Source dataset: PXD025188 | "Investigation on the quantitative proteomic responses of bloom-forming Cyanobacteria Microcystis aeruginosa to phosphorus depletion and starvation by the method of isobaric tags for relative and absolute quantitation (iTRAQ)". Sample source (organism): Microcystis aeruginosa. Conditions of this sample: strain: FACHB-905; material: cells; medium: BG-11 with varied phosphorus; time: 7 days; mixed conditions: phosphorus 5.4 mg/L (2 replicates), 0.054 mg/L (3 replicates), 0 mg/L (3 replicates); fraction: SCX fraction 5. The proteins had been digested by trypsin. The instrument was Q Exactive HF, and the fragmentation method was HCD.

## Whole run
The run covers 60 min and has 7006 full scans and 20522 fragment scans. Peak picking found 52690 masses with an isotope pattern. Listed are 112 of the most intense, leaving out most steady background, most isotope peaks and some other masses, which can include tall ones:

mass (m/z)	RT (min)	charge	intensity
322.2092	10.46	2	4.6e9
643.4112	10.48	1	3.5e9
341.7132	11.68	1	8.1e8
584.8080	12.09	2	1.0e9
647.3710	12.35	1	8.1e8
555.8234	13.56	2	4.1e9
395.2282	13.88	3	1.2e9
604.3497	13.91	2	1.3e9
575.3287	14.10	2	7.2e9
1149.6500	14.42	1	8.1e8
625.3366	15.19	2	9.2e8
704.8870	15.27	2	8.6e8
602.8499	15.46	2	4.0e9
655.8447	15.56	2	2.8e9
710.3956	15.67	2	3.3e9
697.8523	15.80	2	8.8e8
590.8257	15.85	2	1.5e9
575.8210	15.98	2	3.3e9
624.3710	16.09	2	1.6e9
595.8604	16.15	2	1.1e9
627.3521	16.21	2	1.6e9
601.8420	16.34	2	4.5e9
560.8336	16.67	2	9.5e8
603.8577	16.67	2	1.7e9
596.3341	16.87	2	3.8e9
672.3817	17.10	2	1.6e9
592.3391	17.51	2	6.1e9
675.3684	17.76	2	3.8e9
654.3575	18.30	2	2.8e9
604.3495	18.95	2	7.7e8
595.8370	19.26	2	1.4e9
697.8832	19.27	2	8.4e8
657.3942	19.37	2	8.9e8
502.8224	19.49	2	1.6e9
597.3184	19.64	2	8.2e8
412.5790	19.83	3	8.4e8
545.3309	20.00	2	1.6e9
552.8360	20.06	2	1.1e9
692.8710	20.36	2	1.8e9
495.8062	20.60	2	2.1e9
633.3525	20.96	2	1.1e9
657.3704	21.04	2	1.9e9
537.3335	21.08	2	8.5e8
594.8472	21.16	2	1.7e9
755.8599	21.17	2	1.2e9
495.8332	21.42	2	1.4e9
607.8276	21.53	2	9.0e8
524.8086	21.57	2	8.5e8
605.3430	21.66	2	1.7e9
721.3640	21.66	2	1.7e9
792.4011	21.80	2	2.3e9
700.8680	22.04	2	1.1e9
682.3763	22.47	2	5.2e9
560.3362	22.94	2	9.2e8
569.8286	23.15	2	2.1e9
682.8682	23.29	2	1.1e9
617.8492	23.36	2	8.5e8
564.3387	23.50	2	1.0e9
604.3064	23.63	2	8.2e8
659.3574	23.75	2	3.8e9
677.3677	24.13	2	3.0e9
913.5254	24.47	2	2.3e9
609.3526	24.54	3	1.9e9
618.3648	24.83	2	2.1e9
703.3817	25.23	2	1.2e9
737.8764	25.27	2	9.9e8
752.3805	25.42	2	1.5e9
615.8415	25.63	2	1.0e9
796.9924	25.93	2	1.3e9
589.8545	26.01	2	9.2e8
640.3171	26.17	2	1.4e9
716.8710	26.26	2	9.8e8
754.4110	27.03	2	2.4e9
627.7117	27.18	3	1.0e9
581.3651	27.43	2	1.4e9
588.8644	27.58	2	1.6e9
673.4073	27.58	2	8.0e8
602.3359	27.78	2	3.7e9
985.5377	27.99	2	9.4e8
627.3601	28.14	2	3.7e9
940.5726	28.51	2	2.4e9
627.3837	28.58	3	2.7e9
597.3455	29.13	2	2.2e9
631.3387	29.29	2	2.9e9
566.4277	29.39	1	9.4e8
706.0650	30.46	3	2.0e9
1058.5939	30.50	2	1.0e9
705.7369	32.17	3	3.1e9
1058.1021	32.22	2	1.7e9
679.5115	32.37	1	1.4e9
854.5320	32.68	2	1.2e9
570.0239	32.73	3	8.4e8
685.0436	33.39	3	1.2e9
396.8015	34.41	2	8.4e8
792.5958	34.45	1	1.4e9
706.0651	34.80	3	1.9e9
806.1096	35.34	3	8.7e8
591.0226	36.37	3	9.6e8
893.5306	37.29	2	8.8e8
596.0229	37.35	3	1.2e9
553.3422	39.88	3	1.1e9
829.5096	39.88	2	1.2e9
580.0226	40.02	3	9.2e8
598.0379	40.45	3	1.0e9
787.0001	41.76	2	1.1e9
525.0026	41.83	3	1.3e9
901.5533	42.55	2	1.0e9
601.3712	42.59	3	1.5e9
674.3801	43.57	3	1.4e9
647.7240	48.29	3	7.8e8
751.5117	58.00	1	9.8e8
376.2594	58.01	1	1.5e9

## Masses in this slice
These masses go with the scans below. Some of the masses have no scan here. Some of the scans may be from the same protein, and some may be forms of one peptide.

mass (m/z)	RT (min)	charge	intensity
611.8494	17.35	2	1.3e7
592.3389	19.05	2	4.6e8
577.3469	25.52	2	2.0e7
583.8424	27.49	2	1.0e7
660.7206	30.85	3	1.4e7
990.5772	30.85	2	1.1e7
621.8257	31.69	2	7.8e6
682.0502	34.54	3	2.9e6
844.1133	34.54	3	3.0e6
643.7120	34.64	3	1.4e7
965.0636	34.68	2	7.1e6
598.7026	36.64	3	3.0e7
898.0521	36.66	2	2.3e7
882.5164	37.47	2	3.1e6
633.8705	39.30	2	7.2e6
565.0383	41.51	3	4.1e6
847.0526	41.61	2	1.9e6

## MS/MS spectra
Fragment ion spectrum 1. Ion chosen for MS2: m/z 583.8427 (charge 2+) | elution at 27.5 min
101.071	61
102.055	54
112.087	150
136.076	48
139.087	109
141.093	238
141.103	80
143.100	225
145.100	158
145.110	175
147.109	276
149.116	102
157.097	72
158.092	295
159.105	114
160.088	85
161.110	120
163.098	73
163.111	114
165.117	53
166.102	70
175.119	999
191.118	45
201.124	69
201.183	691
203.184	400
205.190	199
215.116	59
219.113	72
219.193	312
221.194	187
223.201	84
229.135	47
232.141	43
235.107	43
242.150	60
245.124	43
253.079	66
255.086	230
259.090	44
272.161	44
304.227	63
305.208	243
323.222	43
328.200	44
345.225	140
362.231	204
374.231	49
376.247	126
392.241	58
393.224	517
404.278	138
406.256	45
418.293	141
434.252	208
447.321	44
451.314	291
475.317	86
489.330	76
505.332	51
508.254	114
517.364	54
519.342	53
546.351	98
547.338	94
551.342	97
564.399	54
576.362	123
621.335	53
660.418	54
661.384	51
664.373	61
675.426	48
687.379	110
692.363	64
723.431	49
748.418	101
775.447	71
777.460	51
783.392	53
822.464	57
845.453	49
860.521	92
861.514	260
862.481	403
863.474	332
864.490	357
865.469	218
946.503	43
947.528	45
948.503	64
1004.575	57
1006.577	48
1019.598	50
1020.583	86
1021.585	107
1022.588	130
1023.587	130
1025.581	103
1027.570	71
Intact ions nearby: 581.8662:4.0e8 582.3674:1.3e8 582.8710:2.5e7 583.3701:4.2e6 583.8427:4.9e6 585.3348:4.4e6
Proposed sequence: (+304.21)-GIAFELGR, 99%
Protein: Serine/threonine kinase (MAE_22800, B0JG97)
Assignments:
175.119,y1
232.141,y2
345.225,y3
621.335,y5
692.363,y6
362.231,b1
475.317,b2
546.351,b3
822.464,b5
158.092,y1-NH3
215.116,y2-NH3
328.200,y3-NH3
675.426,b4-H2O
447.321,a2
102.055,imm. E
112.087,imm. R-NH3

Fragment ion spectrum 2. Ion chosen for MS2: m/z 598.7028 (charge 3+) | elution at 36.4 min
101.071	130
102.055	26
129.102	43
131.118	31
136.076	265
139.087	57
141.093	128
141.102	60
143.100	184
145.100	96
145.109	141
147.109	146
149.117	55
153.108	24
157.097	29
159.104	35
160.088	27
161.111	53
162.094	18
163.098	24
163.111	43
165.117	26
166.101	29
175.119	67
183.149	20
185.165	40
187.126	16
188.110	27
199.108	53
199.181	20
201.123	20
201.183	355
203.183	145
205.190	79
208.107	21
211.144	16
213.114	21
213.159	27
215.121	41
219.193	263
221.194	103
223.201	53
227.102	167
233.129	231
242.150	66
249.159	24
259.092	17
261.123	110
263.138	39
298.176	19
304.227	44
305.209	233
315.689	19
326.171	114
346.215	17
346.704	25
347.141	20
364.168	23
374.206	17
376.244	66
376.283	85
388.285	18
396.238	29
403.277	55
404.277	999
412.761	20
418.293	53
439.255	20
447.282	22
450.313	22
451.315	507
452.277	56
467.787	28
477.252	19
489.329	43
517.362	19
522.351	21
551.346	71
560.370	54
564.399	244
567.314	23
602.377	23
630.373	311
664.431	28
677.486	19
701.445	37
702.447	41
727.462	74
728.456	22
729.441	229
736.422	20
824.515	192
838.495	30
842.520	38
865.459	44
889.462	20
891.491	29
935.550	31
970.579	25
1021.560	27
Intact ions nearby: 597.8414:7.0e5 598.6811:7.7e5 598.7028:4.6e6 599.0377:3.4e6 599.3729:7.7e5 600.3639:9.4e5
Proposed sequence: (+304.21)-VPEVLQPYLK(+304.21), 99%
Protein: Serine--tRNA ligase (serS, B0JTT9)
Assignments:
451.315,y1
564.399,y2
727.462,y3
824.515,y4
412.761,y4++
404.277,b1
630.373,b3
729.441,b4
842.520,b5
970.579,b6
935.550,y5-NH3
376.283,a1
602.377,a3
701.445,a4
326.171,PEV internal
374.206,PYL internal
439.255,PEVL internal
567.314,PEVLQ internal
101.071,imm. Q
102.055,imm. E
136.076,imm. Y
305.209,tag ion

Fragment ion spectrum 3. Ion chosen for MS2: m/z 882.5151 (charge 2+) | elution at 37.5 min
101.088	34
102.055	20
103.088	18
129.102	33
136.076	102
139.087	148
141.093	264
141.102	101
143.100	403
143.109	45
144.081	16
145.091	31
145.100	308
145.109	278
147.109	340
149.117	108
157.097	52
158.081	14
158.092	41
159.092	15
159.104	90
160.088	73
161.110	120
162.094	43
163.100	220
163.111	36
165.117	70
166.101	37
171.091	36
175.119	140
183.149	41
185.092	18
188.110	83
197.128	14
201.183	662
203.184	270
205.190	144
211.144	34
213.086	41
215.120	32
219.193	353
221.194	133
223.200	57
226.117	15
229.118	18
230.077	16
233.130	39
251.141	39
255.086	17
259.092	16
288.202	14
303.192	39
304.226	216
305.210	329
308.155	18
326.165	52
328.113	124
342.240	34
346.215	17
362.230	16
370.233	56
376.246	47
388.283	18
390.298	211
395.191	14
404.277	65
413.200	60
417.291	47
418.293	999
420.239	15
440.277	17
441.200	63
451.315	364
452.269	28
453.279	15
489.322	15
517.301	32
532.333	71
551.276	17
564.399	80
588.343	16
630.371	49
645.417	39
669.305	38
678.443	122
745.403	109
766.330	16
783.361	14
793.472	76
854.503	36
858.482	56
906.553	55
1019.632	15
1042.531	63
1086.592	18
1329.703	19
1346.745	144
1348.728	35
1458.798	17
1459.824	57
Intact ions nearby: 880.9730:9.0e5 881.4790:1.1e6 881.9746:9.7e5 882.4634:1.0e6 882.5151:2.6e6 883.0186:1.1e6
Proposed sequence: (+304.21)-LPDDIIDNLK(+304.21), 99%
Protein: Transposase (MAE_30320, B0JKR5)
Assignments:
451.315,y1
564.399,y2
678.443,y3
793.472,y4
906.553,y5
1019.632,y6
1346.745,y9
418.293,b1
630.371,b3
745.403,b4
858.482,b5
1086.592,b7
1329.703,y9-NH3
390.298,a1
328.113,PDD internal
669.305,PDDIID internal
305.210,tag ion

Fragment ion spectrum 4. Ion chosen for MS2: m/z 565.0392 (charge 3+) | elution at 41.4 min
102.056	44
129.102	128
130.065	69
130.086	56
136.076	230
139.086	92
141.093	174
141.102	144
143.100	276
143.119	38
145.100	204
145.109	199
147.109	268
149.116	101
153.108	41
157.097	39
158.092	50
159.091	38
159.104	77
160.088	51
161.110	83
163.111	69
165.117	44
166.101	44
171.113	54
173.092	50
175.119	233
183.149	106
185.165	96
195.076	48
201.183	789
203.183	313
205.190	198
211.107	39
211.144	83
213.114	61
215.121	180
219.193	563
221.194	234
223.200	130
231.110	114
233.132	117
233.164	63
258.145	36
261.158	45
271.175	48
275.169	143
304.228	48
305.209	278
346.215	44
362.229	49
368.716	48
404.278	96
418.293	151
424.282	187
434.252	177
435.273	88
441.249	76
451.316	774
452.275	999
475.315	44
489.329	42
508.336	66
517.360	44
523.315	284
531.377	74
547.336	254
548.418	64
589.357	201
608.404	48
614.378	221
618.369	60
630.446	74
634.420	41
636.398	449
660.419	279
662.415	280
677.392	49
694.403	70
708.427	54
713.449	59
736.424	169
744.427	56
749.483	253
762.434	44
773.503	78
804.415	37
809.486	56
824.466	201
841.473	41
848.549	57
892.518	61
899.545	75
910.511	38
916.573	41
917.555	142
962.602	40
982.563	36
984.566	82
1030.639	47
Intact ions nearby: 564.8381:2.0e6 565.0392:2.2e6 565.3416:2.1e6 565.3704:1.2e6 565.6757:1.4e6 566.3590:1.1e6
Proposed sequence: (+304.21)-ELLLSGLVIK(+304.21), 90%
Protein: Serine/threonine kinase (MAE_22800, B0JG97)
Assignments:
451.316,y1
434.252,b1
547.336,b2
660.419,b3
773.503,b4
917.555,b6
1030.639,b7
899.545,b6-H2O
102.056,imm. E
305.209,tag ion

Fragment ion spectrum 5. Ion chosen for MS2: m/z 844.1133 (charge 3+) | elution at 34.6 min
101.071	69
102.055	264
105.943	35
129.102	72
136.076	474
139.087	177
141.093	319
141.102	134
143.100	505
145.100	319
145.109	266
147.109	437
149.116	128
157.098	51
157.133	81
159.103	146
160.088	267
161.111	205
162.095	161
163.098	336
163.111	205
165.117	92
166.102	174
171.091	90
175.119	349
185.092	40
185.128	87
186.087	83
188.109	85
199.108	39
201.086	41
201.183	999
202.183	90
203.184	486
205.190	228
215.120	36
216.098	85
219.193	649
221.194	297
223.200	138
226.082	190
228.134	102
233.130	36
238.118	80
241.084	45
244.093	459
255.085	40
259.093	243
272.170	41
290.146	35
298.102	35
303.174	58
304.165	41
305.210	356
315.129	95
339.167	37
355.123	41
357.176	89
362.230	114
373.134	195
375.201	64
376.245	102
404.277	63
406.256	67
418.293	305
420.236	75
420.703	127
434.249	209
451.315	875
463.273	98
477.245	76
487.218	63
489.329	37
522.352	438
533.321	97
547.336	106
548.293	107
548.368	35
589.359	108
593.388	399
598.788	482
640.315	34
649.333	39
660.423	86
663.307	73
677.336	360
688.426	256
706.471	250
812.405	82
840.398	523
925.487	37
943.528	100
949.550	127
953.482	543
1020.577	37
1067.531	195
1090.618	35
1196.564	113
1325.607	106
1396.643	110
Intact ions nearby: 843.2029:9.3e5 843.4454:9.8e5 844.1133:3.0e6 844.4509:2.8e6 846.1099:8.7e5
Proposed sequence: (+304.21)-ENEYINEEALANELAAK(+304.21) as its M+1 isotope, 99%
Protein: Serine/threonine kinase (MAE_22800, B0JG97)
Assignments:
451.315,y1
522.352,y2
593.388,y3
706.471,y4
949.550,y6
434.249,b1
548.293,b2
677.336,b3
840.398,b4
953.482,b5
1067.531,b6
1196.564,b7
1325.607,b8
1396.643,b9
406.256,a1
812.405,a4
925.487,a5
315.129,ANE internal
355.123,NEE-H2O internal
357.176,INE internal
373.134,NEE internal
102.055,imm. E
136.076,imm. Y
305.210,tag ion

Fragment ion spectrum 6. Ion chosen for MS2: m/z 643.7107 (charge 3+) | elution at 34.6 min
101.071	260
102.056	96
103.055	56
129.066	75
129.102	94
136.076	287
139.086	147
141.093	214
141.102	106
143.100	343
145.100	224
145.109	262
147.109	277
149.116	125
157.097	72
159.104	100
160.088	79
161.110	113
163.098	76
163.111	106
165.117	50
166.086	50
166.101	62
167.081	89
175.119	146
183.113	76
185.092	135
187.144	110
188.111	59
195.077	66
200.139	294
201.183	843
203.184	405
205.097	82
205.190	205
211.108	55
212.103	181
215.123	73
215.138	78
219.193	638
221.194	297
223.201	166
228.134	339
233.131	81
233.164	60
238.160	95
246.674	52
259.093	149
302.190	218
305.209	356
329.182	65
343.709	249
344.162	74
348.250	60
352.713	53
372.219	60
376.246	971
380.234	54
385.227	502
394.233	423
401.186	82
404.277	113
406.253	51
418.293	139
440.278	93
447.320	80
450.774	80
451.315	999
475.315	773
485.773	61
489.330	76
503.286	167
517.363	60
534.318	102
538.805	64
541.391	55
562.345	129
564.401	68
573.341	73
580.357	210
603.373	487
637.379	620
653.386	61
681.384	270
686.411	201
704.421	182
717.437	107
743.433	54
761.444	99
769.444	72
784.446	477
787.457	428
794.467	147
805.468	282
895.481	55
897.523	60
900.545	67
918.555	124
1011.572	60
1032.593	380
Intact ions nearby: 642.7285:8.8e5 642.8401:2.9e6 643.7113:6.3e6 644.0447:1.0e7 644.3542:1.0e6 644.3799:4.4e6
Proposed sequence: (+304.21)-AVQTTINIFGEK(+304.21), 99%
Protein: GmrSD restriction endonucleases N-terminal domain-containing protein (MAE_17170, B0JW59)
Assignments:
451.315,y1
580.357,y2
637.379,y3
784.446,y4
897.523,y5
1011.572,y6
376.246,b1
475.315,b2
603.373,b3
704.421,b4
805.468,b5
918.555,b6
1032.593,b7
562.345,y2-H2O
686.411,b4-H2O
787.457,b5-H2O
900.545,b6-H2O
348.250,a1
447.320,a2
329.182,VQT internal
101.071,imm. Q
102.056,imm. E
305.209,tag ion

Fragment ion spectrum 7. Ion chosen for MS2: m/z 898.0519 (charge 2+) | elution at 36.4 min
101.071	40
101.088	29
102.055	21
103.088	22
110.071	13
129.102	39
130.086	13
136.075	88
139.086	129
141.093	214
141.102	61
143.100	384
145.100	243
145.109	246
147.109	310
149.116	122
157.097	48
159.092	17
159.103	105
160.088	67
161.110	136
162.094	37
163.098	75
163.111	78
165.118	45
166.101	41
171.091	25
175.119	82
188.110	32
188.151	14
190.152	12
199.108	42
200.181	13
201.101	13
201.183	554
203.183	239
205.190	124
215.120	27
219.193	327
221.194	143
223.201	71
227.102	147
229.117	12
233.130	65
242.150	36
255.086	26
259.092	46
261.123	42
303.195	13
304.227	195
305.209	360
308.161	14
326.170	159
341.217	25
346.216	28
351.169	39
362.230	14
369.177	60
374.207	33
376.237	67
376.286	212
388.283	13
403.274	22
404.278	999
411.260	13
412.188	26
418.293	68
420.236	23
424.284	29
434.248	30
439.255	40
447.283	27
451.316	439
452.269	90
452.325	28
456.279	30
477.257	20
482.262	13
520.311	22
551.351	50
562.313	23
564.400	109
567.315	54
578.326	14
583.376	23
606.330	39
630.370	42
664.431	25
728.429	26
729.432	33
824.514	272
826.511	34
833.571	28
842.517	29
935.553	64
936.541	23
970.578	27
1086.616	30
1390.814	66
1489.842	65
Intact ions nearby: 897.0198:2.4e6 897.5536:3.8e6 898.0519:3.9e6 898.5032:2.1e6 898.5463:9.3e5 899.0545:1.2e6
Proposed sequence: (+304.21)-VPEVLQPYLK(+304.21) as its M+1 isotope, 99%
Protein: Serine--tRNA ligase (serS, B0JTT9)
Assignments:
451.316,y1
564.400,y2
824.514,y4
1390.814,y9
404.278,b1
630.370,b3
729.432,b4
842.517,b5
970.578,b6
935.553,y5-NH3
376.286,a1
308.161,PEV-H2O internal
326.170,PEV internal
341.217,VLQ internal
374.207,PYL internal
439.255,PEVL internal
101.071,imm. Q
102.055,imm. E
136.075,imm. Y
305.209,tag ion

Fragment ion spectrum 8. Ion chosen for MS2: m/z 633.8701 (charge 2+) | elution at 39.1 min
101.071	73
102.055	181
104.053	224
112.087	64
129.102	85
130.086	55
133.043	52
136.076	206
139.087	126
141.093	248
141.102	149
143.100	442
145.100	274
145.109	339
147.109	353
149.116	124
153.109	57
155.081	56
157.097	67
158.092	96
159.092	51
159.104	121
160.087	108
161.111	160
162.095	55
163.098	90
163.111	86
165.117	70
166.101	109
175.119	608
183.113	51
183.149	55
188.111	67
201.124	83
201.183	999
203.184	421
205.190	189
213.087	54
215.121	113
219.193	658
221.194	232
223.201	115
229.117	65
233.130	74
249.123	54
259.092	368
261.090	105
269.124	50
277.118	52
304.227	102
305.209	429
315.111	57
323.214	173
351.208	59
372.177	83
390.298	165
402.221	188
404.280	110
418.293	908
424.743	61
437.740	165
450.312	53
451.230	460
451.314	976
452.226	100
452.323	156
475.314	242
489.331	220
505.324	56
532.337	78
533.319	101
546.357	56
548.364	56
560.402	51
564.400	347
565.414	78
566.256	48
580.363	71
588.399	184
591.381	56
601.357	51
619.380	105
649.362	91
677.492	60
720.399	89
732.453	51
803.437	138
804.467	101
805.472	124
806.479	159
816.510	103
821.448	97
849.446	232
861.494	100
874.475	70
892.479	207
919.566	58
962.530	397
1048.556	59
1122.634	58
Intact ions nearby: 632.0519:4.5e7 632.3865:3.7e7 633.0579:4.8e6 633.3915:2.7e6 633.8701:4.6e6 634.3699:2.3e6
Proposed sequence: (+304.21)-LGILDFER, 99%
Protein: Serine--tRNA ligase (serS, B0JTT9)
Assignments:
175.119,y1
451.230,y3
566.256,y4
849.446,y7
418.293,b1
475.314,b2
588.399,b3
816.510,b5
158.092,y1-NH3
390.298,a1
560.402,a3
102.055,imm. E
112.087,imm. R-NH3

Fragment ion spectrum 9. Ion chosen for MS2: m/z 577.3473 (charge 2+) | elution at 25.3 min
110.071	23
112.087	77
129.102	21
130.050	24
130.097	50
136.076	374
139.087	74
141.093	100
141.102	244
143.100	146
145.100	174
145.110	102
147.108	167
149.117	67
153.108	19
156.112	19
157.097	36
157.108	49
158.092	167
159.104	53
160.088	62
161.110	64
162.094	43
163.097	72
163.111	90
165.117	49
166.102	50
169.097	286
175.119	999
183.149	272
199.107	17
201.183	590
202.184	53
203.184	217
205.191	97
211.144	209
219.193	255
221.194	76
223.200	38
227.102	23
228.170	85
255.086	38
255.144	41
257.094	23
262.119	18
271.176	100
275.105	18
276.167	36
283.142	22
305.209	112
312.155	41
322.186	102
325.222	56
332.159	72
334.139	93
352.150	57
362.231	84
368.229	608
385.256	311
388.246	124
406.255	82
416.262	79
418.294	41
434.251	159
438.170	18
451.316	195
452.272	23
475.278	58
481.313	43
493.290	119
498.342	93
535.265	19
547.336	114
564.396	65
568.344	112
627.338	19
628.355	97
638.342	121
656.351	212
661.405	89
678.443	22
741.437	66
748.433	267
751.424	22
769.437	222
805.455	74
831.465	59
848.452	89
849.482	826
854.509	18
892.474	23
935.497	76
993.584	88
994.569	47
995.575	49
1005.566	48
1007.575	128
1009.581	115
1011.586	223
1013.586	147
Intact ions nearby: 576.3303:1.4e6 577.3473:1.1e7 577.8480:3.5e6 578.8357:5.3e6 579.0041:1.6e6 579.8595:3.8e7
Proposed sequence: (+304.21)-TSYLPLR, 98%
Protein: Protein translocase subunit SecY (secY, B0JHY5)
Assignments:
175.119,y1
385.256,y3
498.342,y4
661.405,y5
748.433,y6
406.255,b1
493.290,b2
656.351,b3
769.437,b4
157.108,y1-H2O
158.092,y1-NH3
271.176,y2-NH3
368.229,y3-NH3
481.313,y4-NH3
475.278,b2-H2O
638.342,b3-H2O
751.424,b4-H2O
628.355,a3
568.344,parent-H2O++
112.087,imm. R-NH3
136.076,imm. Y

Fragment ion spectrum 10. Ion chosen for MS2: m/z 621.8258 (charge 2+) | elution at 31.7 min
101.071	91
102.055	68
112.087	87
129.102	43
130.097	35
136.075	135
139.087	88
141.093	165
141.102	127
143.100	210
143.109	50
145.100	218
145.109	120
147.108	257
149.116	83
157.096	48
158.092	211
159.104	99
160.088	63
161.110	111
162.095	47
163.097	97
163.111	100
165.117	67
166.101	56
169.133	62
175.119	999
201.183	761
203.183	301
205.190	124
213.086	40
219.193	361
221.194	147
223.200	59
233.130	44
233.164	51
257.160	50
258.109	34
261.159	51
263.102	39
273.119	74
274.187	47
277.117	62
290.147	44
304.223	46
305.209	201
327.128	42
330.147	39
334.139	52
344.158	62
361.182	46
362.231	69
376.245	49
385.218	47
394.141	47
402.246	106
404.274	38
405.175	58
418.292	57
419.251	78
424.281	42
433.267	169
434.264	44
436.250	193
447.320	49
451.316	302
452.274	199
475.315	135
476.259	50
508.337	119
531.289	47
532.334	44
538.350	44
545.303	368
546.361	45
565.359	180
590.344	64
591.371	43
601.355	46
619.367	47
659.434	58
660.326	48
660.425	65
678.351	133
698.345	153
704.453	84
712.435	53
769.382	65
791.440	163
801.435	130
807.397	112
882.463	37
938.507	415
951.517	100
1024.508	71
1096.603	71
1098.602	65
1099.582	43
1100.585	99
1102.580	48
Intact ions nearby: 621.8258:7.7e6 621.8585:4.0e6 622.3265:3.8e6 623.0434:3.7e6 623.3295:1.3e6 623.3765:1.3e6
Proposed sequence: (+304.21)-MFDALADR, 99%
Protein: Signal recognition particle protein (ffh, B0JYF2)
Assignments:
175.119,y1
290.147,y2
361.182,y3
545.303,y5
660.326,y6
807.397,y7
436.250,b1
698.345,b3
769.382,b4
882.463,b5
158.092,y1-NH3
273.119,y2-NH3
344.158,y3-NH3
334.139,FDA internal
112.087,imm. R-NH3
305.209,tag ion

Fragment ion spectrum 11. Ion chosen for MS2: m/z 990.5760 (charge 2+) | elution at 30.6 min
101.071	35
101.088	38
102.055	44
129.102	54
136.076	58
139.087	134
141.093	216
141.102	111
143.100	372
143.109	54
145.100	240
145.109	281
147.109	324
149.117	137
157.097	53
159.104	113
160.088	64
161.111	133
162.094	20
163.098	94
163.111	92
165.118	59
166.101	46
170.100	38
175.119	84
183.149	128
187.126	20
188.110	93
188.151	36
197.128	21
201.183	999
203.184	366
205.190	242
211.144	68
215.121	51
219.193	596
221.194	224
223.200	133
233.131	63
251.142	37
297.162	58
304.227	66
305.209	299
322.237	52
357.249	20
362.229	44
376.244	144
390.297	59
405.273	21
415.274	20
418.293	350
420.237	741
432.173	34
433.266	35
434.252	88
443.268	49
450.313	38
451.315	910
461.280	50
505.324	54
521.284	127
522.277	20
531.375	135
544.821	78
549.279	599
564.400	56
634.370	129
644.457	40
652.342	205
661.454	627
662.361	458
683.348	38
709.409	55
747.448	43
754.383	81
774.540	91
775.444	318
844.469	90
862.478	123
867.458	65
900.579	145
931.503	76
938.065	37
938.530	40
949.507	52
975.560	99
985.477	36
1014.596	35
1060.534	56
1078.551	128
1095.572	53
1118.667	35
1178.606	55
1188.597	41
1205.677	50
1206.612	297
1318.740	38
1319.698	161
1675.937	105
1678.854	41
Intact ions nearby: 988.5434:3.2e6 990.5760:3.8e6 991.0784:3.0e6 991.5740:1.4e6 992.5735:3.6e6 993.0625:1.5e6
Proposed sequence: (+304.21)-DEILSSEQLPIK(+304.21), 99%
Protein: Serine--tRNA ligase (serS, B0JTT9)
Assignments:
451.315,y1
564.400,y2
661.454,y3
774.540,y4
1118.667,y7
420.237,b1
549.279,b2
662.361,b3
775.444,b4
862.478,b5
949.507,b6
1078.551,b7
1206.612,b8
1319.698,b9
1014.596,y6-NH3
844.469,b5-H2O
931.503,b6-H2O
1060.534,b7-H2O
1188.597,b8-H2O
521.284,a2
634.370,a3
747.448,a4
432.173,SSEQ internal
101.071,imm. Q
102.055,imm. E
305.209,tag ion

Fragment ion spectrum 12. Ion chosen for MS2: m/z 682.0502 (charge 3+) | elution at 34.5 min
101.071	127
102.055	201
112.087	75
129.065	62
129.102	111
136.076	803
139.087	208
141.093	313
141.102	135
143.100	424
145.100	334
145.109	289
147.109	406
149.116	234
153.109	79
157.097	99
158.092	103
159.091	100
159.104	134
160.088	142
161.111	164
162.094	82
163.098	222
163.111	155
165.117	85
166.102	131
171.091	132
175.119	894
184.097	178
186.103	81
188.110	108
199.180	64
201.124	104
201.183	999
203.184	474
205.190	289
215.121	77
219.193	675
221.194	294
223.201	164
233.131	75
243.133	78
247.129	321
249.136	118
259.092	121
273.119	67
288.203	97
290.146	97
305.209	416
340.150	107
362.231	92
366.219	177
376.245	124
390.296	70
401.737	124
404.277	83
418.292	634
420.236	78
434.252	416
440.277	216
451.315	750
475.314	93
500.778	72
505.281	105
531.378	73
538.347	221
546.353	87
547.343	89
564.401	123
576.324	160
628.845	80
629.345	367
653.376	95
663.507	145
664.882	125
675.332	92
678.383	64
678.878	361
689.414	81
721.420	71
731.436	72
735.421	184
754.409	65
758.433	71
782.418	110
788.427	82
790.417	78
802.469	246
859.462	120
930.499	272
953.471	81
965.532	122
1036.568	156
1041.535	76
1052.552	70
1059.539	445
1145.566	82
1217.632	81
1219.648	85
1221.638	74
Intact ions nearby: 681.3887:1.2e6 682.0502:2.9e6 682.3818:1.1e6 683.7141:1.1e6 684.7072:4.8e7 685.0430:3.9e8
Proposed sequence: (+304.21)-IQQGAYALIEDSK(+304.21), 90%
Protein: Serine/threonine kinase (MAE_22800, B0JG97)
Assignments:
451.315,y1
538.347,y2
653.376,y3
782.418,y4
418.292,b1
546.353,b2
731.436,b4
802.469,b5
965.532,b6
1036.568,b7
390.296,a1
101.071,imm. Q
102.055,imm. E
136.076,imm. Y
305.209,tag ion

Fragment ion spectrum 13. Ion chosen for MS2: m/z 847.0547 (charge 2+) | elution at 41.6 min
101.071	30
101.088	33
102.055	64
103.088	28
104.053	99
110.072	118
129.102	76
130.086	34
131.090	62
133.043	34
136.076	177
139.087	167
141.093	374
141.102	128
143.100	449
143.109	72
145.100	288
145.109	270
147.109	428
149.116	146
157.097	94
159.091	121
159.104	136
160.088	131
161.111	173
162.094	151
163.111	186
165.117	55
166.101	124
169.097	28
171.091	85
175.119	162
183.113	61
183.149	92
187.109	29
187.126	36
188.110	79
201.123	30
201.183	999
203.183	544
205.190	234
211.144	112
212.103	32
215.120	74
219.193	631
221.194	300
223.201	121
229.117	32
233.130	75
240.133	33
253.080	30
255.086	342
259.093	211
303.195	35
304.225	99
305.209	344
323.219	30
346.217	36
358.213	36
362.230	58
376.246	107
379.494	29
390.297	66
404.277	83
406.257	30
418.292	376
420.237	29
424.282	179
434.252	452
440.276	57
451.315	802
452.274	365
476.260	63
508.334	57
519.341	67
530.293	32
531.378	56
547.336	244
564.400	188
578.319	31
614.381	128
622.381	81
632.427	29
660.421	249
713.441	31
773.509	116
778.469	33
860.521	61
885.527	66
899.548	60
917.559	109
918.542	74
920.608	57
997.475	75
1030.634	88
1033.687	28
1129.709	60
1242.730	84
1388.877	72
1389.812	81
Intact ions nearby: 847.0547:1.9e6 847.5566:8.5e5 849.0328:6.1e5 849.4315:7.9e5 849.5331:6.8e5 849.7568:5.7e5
The same neutral mass as scan 4, in a different charge state and at about the same time. Recurring here: that scan's b1, b2, b3, b4, b6, b7 and y1.
Proposed sequence: (+304.21)-ELLLSGLVIK(+304.21), 99%
Protein: Serine/threonine kinase (MAE_22800, B0JG97)
Assignments:
451.315,y1
564.400,y2
920.608,y6
1033.687,y7
434.252,b1
547.336,b2
660.421,b3
773.509,b4
917.559,b6
1030.634,b7
1129.709,b8
899.548,b6-H2O
406.257,a1
519.341,a2
632.427,a3
102.055,imm. E
305.209,tag ion

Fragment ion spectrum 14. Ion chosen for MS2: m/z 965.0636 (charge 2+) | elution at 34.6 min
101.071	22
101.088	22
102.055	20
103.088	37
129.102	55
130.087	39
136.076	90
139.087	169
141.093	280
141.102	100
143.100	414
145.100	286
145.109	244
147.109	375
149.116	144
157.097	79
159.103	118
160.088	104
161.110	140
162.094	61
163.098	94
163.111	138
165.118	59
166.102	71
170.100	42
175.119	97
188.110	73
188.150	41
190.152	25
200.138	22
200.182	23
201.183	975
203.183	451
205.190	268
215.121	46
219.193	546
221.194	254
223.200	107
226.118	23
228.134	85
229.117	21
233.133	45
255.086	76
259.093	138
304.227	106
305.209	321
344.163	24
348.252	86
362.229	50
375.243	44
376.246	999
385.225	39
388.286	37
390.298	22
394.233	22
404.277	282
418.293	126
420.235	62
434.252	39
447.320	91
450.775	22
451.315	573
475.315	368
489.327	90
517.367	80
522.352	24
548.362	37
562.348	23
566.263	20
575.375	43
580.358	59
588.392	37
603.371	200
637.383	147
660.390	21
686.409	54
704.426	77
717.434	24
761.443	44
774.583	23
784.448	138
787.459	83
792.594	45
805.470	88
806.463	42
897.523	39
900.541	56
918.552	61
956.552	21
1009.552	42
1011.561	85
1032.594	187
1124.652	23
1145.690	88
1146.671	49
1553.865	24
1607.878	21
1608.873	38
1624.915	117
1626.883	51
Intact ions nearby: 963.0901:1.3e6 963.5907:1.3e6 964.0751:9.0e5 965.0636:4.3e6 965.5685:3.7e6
Same neutral mass as scan 6, in a different charge state and at about the same time. The peaks in common include that scan's b6, b7, y1, y2, y3, y4, y5 and y6.
Proposed sequence: (+304.21)-AVQTTINIFGEK(+304.21), 99%
Protein: GmrSD restriction endonucleases N-terminal domain-containing protein (MAE_17170, B0JW59)
Assignments:
451.315,y1
580.358,y2
637.383,y3
784.448,y4
897.523,y5
1011.561,y6
1124.652,y7
1553.865,y11
376.246,b1
475.315,b2
603.371,b3
704.426,b4
805.470,b5
918.552,b6
1032.594,b7
1145.690,b8
562.348,y2-H2O
686.409,b4-H2O
787.459,b5-H2O
900.541,b6-H2O
348.252,a1
447.320,a2
575.375,a3
956.552,parent-NH3++
101.071,imm. Q
102.055,imm. E
305.209,tag ion

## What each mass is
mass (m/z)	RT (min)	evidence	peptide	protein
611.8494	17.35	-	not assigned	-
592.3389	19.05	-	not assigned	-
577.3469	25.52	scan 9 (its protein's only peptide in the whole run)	(+304.21)-TSYLPLR	secY (rests on one peptide)
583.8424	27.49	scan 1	(+304.21)-GIAFELGR	Serine/threonine kinase (B0JG97)
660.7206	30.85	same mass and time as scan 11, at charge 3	(+304.21)-DEILSSEQLPIK(+304.21)	serS
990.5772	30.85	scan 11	(+304.21)-DEILSSEQLPIK(+304.21)	serS
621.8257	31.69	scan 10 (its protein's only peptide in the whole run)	(+304.21)-MFDALADR	ffh (rests on one peptide)
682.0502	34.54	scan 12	(+304.21)-IQQGAYALIEDSK(+304.21)	Serine/threonine kinase (B0JG97)
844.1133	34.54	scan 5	(+304.21)-ENEYINEEALANELAAK(+304.21) as its M+1 isotope	Serine/threonine kinase (B0JG97)
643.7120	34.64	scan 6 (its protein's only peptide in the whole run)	(+304.21)-AVQTTINIFGEK(+304.21)	GmrSD restriction endonucleases N-terminal domain-containing protein (B0JW59) (rests on one peptide)
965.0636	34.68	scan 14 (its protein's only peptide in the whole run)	(+304.21)-AVQTTINIFGEK(+304.21)	GmrSD restriction endonucleases N-terminal domain-containing protein (B0JW59) (rests on one peptide)
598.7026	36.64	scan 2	(+304.21)-VPEVLQPYLK(+304.21)	serS
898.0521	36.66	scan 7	(+304.21)-VPEVLQPYLK(+304.21) as its M+1 isotope	serS
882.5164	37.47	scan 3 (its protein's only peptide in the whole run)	(+304.21)-LPDDIIDNLK(+304.21)	Transposase (B0JKR5) (rests on one peptide)
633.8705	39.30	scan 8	(+304.21)-LGILDFER	serS
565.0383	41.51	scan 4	(+304.21)-ELLLSGLVIK(+304.21)	Serine/threonine kinase (B0JG97)
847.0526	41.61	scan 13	(+304.21)-ELLLSGLVIK(+304.21)	Serine/threonine kinase (B0JG97)

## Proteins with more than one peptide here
- Scans 1, 4, 5, 12 and 13: 4 peptides of Serine/threonine kinase (MAE_22800, B0JG97). These scans cover residues 694-706, 1241-1257, 1765-1772 and 2014-2023 of its 2050 residues.
- Scans 2, 7, 8 and 11: 3 peptides of Serine--tRNA ligase (serS, B0JTT9). These scans cover residues 152-159, 246-257 and 413-422 of its 427 residues.